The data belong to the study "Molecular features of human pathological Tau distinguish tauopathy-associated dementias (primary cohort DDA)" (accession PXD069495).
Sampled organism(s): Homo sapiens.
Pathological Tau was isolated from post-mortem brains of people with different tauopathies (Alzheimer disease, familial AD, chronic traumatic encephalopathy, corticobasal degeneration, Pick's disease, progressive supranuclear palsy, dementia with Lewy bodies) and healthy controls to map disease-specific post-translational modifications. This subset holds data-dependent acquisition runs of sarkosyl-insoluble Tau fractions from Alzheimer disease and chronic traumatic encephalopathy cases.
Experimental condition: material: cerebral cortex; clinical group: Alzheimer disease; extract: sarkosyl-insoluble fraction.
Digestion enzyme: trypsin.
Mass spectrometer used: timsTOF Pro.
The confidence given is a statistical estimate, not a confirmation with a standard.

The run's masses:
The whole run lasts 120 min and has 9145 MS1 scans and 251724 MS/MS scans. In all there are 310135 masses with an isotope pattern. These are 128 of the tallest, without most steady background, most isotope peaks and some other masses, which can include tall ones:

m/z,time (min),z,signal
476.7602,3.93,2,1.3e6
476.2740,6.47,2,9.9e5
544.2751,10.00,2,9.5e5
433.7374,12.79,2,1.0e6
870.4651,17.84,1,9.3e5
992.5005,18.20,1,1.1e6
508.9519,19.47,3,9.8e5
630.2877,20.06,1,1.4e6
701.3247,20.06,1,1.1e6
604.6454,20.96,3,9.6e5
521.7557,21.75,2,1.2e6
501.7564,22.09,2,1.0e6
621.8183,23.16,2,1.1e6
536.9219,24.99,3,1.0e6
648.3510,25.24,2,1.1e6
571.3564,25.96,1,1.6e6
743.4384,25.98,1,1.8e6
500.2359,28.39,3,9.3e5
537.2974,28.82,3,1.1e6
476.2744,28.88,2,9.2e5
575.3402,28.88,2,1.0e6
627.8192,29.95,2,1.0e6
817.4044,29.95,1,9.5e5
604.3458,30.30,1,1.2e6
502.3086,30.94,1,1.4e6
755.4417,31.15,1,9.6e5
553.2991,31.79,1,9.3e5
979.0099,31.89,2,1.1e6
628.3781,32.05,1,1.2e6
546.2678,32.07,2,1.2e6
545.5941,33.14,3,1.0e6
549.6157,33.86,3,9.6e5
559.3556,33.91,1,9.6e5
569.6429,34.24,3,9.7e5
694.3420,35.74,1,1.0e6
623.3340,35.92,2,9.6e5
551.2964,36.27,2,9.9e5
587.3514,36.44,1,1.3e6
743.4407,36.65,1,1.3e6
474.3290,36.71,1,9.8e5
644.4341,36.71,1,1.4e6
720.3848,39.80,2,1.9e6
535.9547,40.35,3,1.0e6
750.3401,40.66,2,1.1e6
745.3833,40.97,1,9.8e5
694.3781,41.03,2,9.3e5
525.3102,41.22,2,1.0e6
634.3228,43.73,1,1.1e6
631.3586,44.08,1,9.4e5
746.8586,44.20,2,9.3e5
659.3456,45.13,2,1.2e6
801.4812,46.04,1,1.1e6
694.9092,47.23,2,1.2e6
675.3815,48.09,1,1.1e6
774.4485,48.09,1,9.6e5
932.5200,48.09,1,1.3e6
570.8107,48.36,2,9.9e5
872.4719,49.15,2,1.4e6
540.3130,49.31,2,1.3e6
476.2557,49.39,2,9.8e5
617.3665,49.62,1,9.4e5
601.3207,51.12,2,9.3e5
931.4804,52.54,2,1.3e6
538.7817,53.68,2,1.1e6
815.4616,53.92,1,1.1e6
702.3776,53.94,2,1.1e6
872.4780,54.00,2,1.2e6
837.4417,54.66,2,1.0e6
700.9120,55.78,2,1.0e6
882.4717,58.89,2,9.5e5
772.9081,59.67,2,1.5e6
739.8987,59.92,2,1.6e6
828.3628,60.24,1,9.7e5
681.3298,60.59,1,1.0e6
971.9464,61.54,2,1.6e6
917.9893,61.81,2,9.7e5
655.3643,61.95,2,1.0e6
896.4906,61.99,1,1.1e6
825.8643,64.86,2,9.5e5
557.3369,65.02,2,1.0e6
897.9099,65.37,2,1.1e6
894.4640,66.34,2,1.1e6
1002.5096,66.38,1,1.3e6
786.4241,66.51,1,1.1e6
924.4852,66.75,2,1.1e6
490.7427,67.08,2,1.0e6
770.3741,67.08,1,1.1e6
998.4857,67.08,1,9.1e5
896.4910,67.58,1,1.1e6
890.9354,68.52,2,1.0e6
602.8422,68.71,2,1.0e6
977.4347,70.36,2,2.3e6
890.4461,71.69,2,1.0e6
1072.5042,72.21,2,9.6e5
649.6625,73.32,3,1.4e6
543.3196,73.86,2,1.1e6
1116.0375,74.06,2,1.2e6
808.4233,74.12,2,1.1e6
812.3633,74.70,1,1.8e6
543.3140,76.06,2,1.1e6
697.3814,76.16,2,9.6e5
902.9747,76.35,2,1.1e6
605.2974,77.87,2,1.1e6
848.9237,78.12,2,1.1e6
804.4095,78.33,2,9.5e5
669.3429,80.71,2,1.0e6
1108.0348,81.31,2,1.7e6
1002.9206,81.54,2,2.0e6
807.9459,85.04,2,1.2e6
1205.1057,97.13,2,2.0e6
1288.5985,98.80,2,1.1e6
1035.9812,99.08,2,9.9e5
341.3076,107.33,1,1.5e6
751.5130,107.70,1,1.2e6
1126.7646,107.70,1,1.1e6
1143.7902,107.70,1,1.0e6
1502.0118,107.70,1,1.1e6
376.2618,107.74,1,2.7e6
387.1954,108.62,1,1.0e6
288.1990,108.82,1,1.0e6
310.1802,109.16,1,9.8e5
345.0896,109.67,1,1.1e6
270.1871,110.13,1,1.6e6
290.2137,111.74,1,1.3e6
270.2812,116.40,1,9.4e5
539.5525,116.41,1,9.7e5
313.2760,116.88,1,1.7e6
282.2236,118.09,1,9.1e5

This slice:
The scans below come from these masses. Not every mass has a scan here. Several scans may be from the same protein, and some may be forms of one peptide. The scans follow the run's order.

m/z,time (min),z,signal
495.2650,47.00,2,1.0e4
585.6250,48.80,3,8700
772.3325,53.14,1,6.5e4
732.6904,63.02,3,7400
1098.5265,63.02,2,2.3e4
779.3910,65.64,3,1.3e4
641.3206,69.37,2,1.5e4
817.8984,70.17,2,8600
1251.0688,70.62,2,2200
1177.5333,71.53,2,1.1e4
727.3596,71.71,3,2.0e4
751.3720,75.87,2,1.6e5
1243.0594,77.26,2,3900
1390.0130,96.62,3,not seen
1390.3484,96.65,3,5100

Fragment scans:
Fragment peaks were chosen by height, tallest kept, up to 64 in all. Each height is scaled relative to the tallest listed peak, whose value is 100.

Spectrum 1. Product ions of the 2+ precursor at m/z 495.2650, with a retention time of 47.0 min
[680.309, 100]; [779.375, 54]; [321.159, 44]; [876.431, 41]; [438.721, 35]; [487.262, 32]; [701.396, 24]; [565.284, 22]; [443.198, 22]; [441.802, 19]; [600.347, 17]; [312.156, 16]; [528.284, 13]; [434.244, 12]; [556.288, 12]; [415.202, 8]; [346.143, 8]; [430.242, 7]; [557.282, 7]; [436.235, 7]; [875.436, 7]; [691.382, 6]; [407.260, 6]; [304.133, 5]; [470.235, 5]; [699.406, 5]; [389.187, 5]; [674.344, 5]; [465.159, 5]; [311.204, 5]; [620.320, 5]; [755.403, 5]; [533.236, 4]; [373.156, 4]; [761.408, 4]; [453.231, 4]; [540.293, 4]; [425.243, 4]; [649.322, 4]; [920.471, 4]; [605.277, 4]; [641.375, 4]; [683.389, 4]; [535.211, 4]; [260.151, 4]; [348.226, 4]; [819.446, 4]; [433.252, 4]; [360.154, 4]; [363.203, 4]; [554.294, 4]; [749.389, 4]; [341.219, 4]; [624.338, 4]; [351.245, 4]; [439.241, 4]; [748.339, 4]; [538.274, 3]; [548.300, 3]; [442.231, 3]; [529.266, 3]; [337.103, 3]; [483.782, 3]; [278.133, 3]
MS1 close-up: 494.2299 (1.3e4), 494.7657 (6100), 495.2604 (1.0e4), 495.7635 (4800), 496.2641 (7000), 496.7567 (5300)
Call: IPVDMLC(pam)K
P(correct): 99%
Source protein: Proteasome subunit alpha type-6 (PSMA6, P60900)
Assigned peaks:
304.133  y2-NH3
312.156  internal PVD
321.159  y2
346.143  internal VDM
425.243  b4
434.244  y3
438.721  y7^2
443.198  internal PVDM
528.284  a5
538.274  b5-H2O
556.288  b5
565.284  y4
680.309  y5
779.375  y6
876.431  y7

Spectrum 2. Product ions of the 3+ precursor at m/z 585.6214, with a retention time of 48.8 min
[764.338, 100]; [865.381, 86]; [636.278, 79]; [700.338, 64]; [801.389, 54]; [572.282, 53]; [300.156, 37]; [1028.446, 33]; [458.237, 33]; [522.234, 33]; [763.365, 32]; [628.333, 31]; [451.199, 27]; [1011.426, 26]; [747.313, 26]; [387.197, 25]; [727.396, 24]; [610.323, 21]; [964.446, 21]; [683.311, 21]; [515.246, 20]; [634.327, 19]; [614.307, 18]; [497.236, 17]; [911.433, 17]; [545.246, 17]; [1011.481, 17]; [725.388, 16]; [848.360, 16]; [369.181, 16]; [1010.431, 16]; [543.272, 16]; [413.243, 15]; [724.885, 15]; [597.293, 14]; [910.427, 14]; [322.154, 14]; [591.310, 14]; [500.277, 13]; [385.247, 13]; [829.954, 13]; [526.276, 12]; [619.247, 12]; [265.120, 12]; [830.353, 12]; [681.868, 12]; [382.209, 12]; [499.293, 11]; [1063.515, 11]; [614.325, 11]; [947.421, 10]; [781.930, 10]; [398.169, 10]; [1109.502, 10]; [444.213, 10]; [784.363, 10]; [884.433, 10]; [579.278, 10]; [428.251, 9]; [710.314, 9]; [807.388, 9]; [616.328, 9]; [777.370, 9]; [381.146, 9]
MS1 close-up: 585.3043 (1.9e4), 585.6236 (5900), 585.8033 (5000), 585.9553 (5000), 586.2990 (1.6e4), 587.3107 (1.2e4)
Call: IADISQVYTQNAEM(ox)R
P(correct): 99%
Source protein: Proteasome subunit alpha type-6 (PSMA6, P60900)
Assigned peaks:
265.120  internal YT
300.156  b3
322.154  y2
385.247  a4
387.197  y3-CH4SO
413.243  b4
428.251  internal ISQV
444.213  internal DISQ
451.199  y3
458.237  y4-CH4SO
500.277  b5
522.234  y4
572.282  y5-CH4SO
610.323  b6-H2O
619.247  y5-NH3
628.333  b6
636.278  y5
700.338  y6-CH4SO
727.396  b7
747.313  y6-NH3
764.338  y6
801.389  y7-CH4SO
848.360  y7-NH3
865.381  y7
964.446  y8-CH4SO
1010.431  y8-H2O
1011.426  y8-NH3
1028.446  y8
1063.515  y9-CH4SO
1109.502  y9-H2O

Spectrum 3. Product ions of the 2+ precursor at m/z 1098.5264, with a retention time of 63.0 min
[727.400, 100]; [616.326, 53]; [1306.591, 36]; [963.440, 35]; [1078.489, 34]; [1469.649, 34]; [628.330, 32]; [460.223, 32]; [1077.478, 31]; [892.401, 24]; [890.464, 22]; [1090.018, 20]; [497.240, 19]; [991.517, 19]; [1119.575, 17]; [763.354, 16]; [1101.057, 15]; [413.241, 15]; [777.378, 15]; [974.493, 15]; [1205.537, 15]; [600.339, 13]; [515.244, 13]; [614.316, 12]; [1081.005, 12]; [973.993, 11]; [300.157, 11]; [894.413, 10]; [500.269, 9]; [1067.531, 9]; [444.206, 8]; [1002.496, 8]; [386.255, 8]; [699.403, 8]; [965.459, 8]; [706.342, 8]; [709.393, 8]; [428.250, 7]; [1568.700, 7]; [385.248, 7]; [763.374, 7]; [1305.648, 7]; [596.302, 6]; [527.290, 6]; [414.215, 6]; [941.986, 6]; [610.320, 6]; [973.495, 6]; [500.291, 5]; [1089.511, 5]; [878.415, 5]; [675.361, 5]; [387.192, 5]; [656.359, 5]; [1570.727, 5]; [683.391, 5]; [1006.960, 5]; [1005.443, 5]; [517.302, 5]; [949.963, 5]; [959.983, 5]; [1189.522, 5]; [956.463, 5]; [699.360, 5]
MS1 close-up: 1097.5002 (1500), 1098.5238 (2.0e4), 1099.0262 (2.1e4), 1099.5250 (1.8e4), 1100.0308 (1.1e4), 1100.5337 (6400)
Relative to scan 2, this peptide measures about 441.20 Da heavier. Shared peaks include scan 2's b3, b4, b5, b6 and b7. Moved by the same mass: that scan's y2 to 763.354 (y6 here), y3 to 892.401 (y7 here), y4 to 963.440 (y8 here), y5 to 1077.478 (y9 here), y6 to 1205.537 (y10 here).
Call: IADISQVYTQNAEM(ox)RPLGC(pam)
P(correct): 95%
Other candidates: IADISQVYTQNAEMRP(ox)LGC(pam) - 5%
The site of the modification is ambiguous.
Source protein: Proteasome subunit alpha type-6 (PSMA6, P60900)
Assigned peaks, assuming the first:
300.157  b3
385.248  a4
413.241  b4
428.250  internal ISQV
444.206  internal DISQ
460.223  y4
500.269  b5
600.339  a6
610.320  b6-H2O
616.326  y5
628.330  b6
699.360  y6-CH4SO
699.403  a7
709.393  b7-H2O
727.400  b7
763.354  y6
890.464  b8
892.401  y7
963.440  y8
965.459  b17-NH3^2
973.495  b9-H2O
973.993  b17^2
974.493  b9-NH3
991.517  b9
1002.496  b18^2
1077.478  y9
1078.489  y9 M+1
1089.511  precursor-H2O^2
1090.018  precursor-NH3^2
1119.575  b10
1205.537  y10
1306.591  y11
1469.649  y12
1568.700  y13

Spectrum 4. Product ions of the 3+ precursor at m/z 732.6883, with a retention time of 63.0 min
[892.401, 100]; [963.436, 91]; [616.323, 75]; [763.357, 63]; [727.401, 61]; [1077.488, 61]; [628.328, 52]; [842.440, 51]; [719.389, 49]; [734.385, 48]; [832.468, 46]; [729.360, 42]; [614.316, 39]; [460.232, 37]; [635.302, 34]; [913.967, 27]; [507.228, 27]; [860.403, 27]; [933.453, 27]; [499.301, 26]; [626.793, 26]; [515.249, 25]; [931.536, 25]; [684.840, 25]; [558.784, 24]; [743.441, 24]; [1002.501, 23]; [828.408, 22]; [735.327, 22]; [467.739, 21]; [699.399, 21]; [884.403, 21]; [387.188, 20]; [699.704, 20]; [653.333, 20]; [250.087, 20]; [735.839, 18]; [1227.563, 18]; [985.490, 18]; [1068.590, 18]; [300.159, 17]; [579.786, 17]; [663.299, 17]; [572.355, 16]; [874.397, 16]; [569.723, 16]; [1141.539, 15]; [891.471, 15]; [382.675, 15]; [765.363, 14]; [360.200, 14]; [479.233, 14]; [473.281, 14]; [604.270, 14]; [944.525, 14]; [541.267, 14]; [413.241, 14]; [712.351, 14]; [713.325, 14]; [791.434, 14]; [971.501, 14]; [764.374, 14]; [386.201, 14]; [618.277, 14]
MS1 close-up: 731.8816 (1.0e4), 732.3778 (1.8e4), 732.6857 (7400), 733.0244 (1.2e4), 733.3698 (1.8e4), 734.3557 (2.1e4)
Same neutral mass as scan 3, in a different charge state and at about the same time. Shared peaks include scan 3's b6, b7, b18^2, y5, y6, y7, y8 and y9.
Call: IADISQVYTQNAEM(ox)RPLGC(pam)
P(correct): 95%
Source protein: Proteasome subunit alpha type-6 (PSMA6, P60900)
Assigned peaks:
250.087  y2
300.159  b3
387.188  internal ADIS
413.241  b4
616.323  y5
628.328  b6
727.401  b7
735.327  y12^2
763.357  y6
828.408  y7-CH4SO
860.403  b15-NH3^2
874.397  y7-H2O
892.401  y7
963.436  y8
1002.501  b18^2
1077.488  y9
1141.539  y10-CH4SO

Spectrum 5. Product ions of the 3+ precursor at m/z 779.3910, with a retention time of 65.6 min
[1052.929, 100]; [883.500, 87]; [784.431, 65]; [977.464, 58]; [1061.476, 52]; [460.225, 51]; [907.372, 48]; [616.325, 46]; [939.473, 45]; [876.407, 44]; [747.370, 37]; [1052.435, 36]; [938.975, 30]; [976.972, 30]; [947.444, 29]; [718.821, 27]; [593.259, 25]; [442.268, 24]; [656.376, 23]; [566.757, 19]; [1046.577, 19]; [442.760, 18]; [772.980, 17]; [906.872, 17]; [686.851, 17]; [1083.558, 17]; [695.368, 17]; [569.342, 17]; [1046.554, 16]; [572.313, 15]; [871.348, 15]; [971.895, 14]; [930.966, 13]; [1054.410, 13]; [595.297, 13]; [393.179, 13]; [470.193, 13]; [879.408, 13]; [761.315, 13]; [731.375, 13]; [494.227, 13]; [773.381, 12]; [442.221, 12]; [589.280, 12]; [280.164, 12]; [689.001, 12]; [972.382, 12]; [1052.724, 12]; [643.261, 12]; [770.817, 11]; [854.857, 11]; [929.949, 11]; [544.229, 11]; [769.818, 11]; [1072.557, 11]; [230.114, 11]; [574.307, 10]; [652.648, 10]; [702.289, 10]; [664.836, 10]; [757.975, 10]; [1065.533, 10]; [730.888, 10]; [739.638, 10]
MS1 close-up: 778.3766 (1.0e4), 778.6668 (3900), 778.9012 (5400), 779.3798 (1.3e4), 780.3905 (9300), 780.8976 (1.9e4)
Relative to scan 3, this peptide measures about 140.11 Da heavier. Recurring here: that scan's y4 and y5. Shifted by that mass, divided by the ion's charge: scan 3's b18^2 to 1072.557 (b19^2 here).
Call: RIADISQVYTQNAEMRPLGC(pam)
P(correct): 99%
Source protein: Proteasome subunit alpha type-6 (PSMA6, P60900)
Assigned peaks:
230.114  internal TQ
393.179  internal YTQ
460.225  y4
569.342  b5
574.307  b10^2
616.325  y5
656.376  b6
686.851  b12-NH3^2
695.368  b12^2
718.821  y12-NH3^2
730.888  b13^2
747.370  y6
773.381  precursor-H2O^3
784.431  b7
876.407  y7
883.500  b8
929.949  b16-H2O^2
938.975  b16^2
939.473  b16^2 M+1
947.444  y8
1046.554  b9
1061.476  y9
1072.557  b19^2

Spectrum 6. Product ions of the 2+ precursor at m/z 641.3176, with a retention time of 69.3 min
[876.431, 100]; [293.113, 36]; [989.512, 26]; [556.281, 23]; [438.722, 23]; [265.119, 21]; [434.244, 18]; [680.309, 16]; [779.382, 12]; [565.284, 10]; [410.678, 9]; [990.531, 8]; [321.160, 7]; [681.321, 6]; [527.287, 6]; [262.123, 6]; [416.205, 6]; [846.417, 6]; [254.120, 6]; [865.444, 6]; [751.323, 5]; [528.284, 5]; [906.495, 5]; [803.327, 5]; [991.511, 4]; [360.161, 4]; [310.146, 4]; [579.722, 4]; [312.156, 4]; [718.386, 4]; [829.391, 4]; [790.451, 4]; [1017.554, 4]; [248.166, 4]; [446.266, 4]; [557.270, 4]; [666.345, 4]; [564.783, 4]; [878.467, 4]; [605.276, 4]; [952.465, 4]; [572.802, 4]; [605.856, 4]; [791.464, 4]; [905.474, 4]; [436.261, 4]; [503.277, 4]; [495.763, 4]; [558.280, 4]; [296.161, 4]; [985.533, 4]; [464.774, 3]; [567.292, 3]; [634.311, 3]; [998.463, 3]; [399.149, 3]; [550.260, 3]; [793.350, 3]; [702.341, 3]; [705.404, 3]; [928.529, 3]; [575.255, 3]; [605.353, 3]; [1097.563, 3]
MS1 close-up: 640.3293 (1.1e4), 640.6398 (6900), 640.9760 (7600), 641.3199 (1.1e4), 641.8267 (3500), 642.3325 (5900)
Compared with scan 1, the neutral mass is about 292.11 Da heavier. Recurring here: scan 1's y2, y3, y4, y5, y6, y7 and y7^2.
Call: YEIPVDMLC(pam)K
P(correct): 99%
Source protein: Proteasome subunit alpha type-6 (PSMA6, P60900)
Assigned peaks:
265.119  a2
293.113  b2
312.156  internal PVD
321.160  y2
360.161  internal DML
434.244  y3
438.722  y7^2
556.281  internal PVDML
565.284  y4
680.309  y5
779.382  y6
876.431  y7
989.512  y8

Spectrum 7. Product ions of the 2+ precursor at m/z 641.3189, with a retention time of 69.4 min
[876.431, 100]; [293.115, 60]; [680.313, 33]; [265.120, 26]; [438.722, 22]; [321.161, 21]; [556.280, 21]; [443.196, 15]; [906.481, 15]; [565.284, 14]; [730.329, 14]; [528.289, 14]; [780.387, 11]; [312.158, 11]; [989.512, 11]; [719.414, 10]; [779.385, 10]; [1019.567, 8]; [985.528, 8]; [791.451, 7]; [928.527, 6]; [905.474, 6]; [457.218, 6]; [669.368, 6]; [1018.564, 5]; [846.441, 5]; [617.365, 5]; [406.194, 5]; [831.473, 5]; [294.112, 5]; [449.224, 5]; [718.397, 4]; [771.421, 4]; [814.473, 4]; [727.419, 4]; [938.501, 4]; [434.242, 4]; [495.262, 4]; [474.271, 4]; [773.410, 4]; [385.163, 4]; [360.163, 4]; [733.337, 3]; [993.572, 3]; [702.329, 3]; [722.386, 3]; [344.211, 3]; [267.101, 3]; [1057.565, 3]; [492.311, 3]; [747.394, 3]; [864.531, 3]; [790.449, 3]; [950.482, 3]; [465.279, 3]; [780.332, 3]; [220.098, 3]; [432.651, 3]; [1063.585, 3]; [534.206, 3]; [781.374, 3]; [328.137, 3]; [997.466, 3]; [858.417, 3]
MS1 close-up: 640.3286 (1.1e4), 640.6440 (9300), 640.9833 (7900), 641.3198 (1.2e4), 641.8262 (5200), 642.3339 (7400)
The same precursor as scan 6 and at about the same time. The peaks in common include scan 6's y2, y3, y4, y5, y6, y7, y7^2 and y8.
Call: YEIPVDMLC(pam)K
P(correct): 99%
Source protein: Proteasome subunit alpha type-6 (PSMA6, P60900)
Assigned peaks:
265.120  a2
293.115  b2
312.158  internal PVD
321.161  y2
406.194  b3
434.242  y3
438.722  y7^2
443.196  internal PVDM
495.262  y8^2
534.206  internal DMLC(pam)
556.280  internal PVDML
565.284  y4
680.313  y5
730.329  internal PVDMLC(pam)
779.385  y6
858.417  y7-H2O
876.431  y7
989.512  y8

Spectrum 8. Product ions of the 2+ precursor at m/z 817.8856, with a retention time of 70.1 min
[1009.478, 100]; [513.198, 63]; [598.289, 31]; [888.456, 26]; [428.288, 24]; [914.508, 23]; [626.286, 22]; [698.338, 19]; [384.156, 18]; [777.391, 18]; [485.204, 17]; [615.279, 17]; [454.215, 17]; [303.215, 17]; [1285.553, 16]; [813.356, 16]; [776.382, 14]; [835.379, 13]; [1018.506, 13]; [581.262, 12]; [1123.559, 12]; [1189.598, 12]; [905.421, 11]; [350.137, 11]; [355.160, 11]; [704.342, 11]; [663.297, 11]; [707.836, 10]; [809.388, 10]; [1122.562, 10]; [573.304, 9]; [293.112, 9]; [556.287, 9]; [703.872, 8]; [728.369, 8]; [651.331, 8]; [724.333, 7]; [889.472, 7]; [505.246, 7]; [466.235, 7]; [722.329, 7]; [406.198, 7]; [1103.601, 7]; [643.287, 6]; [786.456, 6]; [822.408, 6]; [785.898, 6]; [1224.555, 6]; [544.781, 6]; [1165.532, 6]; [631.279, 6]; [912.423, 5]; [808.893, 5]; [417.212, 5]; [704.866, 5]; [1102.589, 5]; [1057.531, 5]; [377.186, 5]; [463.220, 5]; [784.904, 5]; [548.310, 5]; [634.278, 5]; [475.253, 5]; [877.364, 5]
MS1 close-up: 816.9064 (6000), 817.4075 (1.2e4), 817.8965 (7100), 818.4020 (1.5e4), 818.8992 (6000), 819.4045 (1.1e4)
Call: YGYEIPVDMLC(triox)KR
P(correct): 85%
Other candidates: anything else - 15%
Source protein: Proteasome subunit alpha type-6 (PSMA6, P60900)
Assigned peaks:
303.215  y2
350.137  internal GYE
384.156  b3
406.198  internal YEI
454.215  y3
463.220  internal GYEI
485.204  a4
505.246  y8^2
513.198  b4
598.289  a5
626.286  b5
698.338  y5
707.836  y11^2
813.356  y6
822.408  b7
912.423  y7
1009.478  y8
1122.562  y9
1123.559  y9 M+1

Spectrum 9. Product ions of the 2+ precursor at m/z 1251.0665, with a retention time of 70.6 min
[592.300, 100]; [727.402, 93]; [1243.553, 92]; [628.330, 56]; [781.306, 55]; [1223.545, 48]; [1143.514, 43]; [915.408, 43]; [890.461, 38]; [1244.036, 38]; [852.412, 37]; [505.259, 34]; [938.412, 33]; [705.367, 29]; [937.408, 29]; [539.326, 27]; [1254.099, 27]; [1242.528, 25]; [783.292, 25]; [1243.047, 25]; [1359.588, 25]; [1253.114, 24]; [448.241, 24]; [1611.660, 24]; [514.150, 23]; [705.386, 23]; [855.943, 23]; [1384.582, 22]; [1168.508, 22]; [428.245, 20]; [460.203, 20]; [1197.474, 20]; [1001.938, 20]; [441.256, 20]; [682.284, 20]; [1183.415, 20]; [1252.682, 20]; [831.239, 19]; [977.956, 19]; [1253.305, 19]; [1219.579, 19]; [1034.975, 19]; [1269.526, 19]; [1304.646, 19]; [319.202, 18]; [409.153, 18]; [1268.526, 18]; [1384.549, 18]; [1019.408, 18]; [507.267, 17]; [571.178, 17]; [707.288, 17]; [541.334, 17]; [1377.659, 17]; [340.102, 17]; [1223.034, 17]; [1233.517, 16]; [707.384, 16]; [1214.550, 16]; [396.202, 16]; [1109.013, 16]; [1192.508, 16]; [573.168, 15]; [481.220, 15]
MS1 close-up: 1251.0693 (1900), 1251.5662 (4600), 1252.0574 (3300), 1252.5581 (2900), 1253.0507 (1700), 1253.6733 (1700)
Relative to scan 4, the neutral mass is about 305.08 Da heavier. Shared peaks include that scan's b6 and b7. Moved by the same mass: scan 4's y7 to 1197.474 (y9 here), y8 to 1268.526 (y10 here).
Call: IADISQVYTQNAEMRPLGC(pam)C(pam)M(ox)
P(correct): 95%
Source protein: Proteasome subunit alpha type-6 (PSMA6, P60900)
Assigned peaks:
340.102  y2
514.150  y3
571.178  y4
628.330  b6
727.402  b7
781.306  y6
852.412  b15-NH3^2
890.461  b8
937.408  y7
938.412  y7 M+1
1197.474  y9
1268.526  y10
1269.526  y10 M+1
1304.646  b12
1611.660  y13

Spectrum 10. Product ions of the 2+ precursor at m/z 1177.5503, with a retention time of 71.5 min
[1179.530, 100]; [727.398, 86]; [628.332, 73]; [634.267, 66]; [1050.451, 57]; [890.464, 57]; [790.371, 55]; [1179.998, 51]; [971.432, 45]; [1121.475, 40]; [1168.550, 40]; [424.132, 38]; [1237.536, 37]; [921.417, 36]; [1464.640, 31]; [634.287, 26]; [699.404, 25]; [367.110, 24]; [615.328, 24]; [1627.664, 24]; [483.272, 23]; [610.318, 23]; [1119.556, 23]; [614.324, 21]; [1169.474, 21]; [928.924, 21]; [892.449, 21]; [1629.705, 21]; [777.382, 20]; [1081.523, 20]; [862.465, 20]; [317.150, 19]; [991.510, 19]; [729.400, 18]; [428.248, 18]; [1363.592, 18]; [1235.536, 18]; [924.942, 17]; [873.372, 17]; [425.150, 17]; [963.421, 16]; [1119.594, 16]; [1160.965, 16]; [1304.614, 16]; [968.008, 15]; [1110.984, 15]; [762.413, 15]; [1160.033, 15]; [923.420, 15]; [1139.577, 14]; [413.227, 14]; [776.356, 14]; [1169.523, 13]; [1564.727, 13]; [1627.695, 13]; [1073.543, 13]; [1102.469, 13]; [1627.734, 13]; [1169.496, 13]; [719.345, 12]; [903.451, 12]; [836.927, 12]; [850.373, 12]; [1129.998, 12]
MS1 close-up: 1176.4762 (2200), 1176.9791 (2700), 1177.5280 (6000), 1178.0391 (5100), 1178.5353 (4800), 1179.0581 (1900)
Against scan 9, this peptide measures about 147.03 Da lighter. The peaks in common include that scan's b6, b7 and b8. Shifted by that mass: that scan's y3 to 367.110 (y2 here), y6 to 634.267 (y5 here), y7 to 790.371 (y6 here), y9 to 1050.451 (y8 here), y10 to 1121.475 (y9 here).
Call: IADISQVYTQNAEMRPLGC(pam)C(pam)
P(correct): 99%
Source protein: Proteasome subunit alpha type-6 (PSMA6, P60900)
Assigned peaks:
367.110  y2
424.132  y3
428.248  internal ISQV
610.318  b6-H2O
628.332  b6
634.267  y5
699.404  a7
727.398  b7
790.371  y6
862.465  a8
890.464  b8
921.417  y7
971.432  y16^2
991.510  b9
1050.451  y8
1081.523  b19^2
1119.556  b10
1121.475  y9
1168.550  precursor-H2O^2
1235.536  y10
1363.592  y11
1464.640  y12
1564.727  b14
1627.695  y13

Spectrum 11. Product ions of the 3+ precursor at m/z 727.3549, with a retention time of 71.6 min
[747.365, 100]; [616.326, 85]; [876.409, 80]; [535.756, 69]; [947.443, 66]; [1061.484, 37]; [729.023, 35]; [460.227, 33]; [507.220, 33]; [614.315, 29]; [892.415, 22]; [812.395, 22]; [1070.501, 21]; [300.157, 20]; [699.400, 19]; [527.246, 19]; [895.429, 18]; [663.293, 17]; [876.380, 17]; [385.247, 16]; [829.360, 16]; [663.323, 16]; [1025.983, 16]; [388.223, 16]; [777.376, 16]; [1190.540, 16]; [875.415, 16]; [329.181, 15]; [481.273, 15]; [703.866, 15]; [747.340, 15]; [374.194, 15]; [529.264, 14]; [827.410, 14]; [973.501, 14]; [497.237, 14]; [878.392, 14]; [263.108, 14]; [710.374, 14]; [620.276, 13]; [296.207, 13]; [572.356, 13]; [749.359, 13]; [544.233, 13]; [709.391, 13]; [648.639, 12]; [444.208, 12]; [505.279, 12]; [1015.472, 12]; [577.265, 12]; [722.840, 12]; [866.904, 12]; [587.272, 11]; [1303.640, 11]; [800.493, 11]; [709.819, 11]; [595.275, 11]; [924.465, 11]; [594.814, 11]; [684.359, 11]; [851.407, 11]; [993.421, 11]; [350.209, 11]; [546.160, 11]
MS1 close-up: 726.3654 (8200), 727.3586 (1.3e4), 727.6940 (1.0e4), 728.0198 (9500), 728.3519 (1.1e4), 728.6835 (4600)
Compared with scan 3, this peptide measures about 16.00 Da lighter. Recurring here: scan 3's b3, y4 and y5. Moved by the same mass: scan 3's y6 to 747.365, y7 to 876.409, y8 to 947.443, y9 to 1061.484.
Call: IADISQVYTQNAEMRPLGC(pam)
P(correct): 90%
Source protein: Proteasome subunit alpha type-6 (PSMA6, P60900)
Assigned peaks:
300.157  b3
329.181  internal ISQ
444.208  internal DISQ
460.227  y4
507.220  internal YTQN
595.275  y10^2
616.326  y5
709.391  b7-H2O
710.374  b7-NH3
747.365  y6
875.415  y15-H2O^2
876.409  y7
947.443  y8
973.501  b9-H2O
1061.484  y9

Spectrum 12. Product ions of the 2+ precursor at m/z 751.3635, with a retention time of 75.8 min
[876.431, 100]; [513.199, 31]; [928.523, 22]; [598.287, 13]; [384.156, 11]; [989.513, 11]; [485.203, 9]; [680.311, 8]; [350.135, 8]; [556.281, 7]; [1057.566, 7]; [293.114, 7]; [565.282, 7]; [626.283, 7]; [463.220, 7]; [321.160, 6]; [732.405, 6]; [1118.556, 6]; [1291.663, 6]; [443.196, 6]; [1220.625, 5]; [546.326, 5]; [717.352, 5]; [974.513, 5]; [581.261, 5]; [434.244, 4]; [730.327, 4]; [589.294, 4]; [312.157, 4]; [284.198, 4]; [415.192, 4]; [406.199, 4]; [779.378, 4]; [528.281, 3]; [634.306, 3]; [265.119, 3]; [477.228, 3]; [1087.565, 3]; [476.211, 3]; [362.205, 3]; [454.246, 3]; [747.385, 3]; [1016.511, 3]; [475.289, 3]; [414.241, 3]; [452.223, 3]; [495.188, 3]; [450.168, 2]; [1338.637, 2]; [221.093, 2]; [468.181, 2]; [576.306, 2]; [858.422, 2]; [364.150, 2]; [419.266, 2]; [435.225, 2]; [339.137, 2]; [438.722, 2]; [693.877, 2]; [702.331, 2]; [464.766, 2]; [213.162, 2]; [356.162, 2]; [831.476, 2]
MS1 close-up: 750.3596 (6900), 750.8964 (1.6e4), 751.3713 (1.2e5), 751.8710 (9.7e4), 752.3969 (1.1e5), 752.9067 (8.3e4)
Against scan 7, the neutral mass is about 220.09 Da heavier. Shared peaks include scan 7's y2, y3, y4, y5, y6, y7, y7^2 and y8. Moved by the same mass: that scan's b2 to 513.199 (b4 here), b3 to 626.283 (b5 here).
Call: YGYEIPVDMLC(pam)K
P(correct): 99%
Source protein: Proteasome subunit alpha type-6 (PSMA6, P60900)
Assigned peaks:
221.093  b2
265.119  internal YE-CO
293.114  internal YE
312.157  internal PVD
321.160  y2
350.135  internal GYE
356.162  a3
384.156  b3
406.199  internal YEI
434.244  y3
438.722  y7^2
443.196  internal PVDM
463.220  internal GYEI
485.203  a4
495.188  b4-H2O
513.199  b4
556.281  internal PVDML
565.282  y4
598.287  a5
626.283  b5
680.311  y5
730.327  internal PVDMLC(pam)
779.378  y6
858.422  y7-H2O
876.431  y7
989.513  y8
1118.556  y9
1338.637  y11

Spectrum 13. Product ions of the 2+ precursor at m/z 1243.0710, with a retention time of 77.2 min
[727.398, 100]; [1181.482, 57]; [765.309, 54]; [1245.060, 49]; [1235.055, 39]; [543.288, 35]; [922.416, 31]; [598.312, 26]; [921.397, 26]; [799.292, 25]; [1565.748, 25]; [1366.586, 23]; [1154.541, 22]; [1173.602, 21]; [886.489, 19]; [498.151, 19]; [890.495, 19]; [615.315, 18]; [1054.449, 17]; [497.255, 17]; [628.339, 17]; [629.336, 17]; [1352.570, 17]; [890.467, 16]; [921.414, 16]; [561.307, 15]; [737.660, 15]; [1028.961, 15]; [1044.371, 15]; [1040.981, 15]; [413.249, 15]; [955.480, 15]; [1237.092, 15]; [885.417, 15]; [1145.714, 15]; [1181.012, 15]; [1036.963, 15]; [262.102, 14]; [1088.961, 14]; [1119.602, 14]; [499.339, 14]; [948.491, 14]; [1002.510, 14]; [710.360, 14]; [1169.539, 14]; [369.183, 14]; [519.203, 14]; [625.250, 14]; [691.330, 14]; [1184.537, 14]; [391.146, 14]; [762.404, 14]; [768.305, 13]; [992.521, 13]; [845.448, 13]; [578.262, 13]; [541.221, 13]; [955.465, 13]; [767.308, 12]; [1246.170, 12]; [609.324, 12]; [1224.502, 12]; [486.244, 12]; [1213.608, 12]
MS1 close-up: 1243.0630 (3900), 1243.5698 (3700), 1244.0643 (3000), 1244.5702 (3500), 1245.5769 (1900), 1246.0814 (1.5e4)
Relative to scan 9, this peptide measures about 15.99 Da lighter. Recurring here: that scan's b6, b7 and b8. Moved by the same mass: that scan's y3 to 498.151, y6 to 765.309, y7 to 921.414, y9 to 1181.482.
Call: IADISQVYTQNAEMRPLGC(pam)C(pam)M
P(correct): 70%
Other candidates: anything else - 30%
Source protein: Proteasome subunit alpha type-6 (PSMA6, P60900), if the peptide is right
Assigned peaks:
498.151  y3
628.339  b6
710.360  b7-NH3
727.398  b7
765.309  y6
890.467  b8
921.414  y7
1036.963  y17^2
1181.482  y9
1366.586  y11

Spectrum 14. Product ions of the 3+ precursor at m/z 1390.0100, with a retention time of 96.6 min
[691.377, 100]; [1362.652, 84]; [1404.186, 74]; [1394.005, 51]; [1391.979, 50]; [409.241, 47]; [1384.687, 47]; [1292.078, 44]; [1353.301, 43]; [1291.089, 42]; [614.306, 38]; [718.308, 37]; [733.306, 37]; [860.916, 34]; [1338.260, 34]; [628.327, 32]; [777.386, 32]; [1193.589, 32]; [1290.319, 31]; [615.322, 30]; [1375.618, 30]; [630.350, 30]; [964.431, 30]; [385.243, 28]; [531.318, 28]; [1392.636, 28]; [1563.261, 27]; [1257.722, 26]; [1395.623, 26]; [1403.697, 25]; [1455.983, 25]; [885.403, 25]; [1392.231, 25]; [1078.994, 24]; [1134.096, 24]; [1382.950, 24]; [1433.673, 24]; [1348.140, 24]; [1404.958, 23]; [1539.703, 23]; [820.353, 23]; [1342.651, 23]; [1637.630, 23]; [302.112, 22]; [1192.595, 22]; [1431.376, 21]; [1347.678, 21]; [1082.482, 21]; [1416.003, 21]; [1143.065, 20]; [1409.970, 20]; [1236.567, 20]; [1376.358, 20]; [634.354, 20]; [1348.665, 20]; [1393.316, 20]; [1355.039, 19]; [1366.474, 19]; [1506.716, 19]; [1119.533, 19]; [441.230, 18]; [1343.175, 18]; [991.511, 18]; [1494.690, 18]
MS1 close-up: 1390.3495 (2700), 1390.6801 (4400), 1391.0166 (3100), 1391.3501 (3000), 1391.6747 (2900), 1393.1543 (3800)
Call: IADISQVYTQNAEMRPLGC(pam)C(pam)MILIGIDEEQGPQVYK
P(correct): 90%
Source protein: Proteasome subunit alpha type-6 (PSMA6, P60900)
Assigned peaks:
409.241  y3
628.327  b6
634.354  y5
691.377  y6
860.916  b15^2
991.511  b9
1119.533  y19^2
1362.652  y12
1403.697  b24^2
1433.673  b13

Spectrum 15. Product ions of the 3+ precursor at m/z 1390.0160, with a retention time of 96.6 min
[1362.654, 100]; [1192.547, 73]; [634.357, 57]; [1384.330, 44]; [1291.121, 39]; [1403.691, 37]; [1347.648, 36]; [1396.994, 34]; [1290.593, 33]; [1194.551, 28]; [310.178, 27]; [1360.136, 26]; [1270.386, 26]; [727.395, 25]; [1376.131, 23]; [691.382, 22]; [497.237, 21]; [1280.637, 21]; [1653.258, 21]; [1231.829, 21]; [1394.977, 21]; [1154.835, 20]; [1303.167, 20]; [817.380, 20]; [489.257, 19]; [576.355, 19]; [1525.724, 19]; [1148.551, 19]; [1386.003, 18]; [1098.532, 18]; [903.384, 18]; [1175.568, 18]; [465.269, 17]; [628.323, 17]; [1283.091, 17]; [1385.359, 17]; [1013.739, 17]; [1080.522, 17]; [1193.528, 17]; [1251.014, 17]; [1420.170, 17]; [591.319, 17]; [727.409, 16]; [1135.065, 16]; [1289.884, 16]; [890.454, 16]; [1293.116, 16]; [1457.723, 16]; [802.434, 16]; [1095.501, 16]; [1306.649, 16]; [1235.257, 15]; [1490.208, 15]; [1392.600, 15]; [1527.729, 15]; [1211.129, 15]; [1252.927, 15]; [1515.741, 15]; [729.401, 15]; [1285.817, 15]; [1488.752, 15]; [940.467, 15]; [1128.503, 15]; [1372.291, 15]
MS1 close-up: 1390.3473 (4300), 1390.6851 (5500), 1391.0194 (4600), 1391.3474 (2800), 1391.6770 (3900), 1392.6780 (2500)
Same precursor as scan 14 and at about the same time. Shared peaks include that scan's b6, b24^2, y5, y6 and y12.
Call: IADISQVYTQNAEMRPLGC(pam)C(pam)MILIGIDEEQGPQVYK
P(correct): 90%
Source protein: Proteasome subunit alpha type-6 (PSMA6, P60900)
Assigned peaks:
310.178  y2
628.323  b6
634.357  y5
691.382  y6
727.395  b7
890.454  b8
1192.547  y10
1290.593  b22^2
1362.654  y12
1384.330  precursor-NH3^3
1403.691  b24^2
1457.723  y13-H2O
1488.752  b26^2

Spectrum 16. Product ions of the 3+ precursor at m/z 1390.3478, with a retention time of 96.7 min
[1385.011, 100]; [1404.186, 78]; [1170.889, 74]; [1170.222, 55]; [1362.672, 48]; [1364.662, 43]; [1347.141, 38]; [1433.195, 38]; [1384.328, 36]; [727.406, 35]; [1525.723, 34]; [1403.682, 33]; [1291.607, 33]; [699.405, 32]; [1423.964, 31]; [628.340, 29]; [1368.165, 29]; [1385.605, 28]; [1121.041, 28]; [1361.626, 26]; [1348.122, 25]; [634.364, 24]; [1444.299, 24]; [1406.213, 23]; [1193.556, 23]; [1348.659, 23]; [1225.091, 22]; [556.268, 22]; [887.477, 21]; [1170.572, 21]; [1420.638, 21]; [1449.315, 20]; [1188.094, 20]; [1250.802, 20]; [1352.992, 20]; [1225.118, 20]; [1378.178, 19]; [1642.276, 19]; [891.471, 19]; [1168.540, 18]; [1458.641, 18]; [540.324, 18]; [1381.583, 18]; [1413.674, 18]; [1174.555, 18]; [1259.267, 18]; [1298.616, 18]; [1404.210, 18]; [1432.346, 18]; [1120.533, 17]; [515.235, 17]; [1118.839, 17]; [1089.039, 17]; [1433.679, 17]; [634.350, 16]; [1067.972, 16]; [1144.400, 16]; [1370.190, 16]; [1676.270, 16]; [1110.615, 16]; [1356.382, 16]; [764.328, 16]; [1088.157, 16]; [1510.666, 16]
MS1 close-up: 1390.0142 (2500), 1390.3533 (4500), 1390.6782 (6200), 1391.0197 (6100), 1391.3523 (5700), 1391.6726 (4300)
Call: not identified

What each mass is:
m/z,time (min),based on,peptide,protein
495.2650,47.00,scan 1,IPVDMLC(pam)K,PSMA6
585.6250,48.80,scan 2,IADISQVYTQNAEM(ox)R,PSMA6
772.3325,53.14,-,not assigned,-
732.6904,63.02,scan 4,IADISQVYTQNAEM(ox)RPLGC(pam),PSMA6
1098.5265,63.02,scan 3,IADISQVYTQNAEM(ox)RPLGC(pam) (site uncertain),PSMA6
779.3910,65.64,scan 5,RIADISQVYTQNAEMRPLGC(pam),PSMA6
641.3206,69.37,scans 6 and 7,YEIPVDMLC(pam)K,PSMA6
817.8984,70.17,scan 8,YGYEIPVDMLC(triox)KR,PSMA6
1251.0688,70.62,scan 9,IADISQVYTQNAEMRPLGC(pam)C(pam)M(ox),PSMA6
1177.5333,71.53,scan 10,IADISQVYTQNAEMRPLGC(pam)C(pam),PSMA6
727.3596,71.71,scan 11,IADISQVYTQNAEMRPLGC(pam),PSMA6
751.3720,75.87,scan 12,YGYEIPVDMLC(pam)K,PSMA6
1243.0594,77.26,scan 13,IADISQVYTQNAEMRPLGC(pam)C(pam)M (uncertain),"PSMA6, if the peptide is right"
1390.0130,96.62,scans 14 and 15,IADISQVYTQNAEMRPLGC(pam)C(pam)MILIGIDEEQGPQVYK,PSMA6
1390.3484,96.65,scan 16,not assigned,-

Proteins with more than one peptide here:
- Scans 1, 2, 3, 4, 5, 6, 7, 8, 9, 10, 11, 12, 14 and 15: 10 peptides of Proteasome subunit alpha type-6 (PSMA6, P60900). These scans cover residues 105-153 of its 246 residues. Scan 13 may belong here too.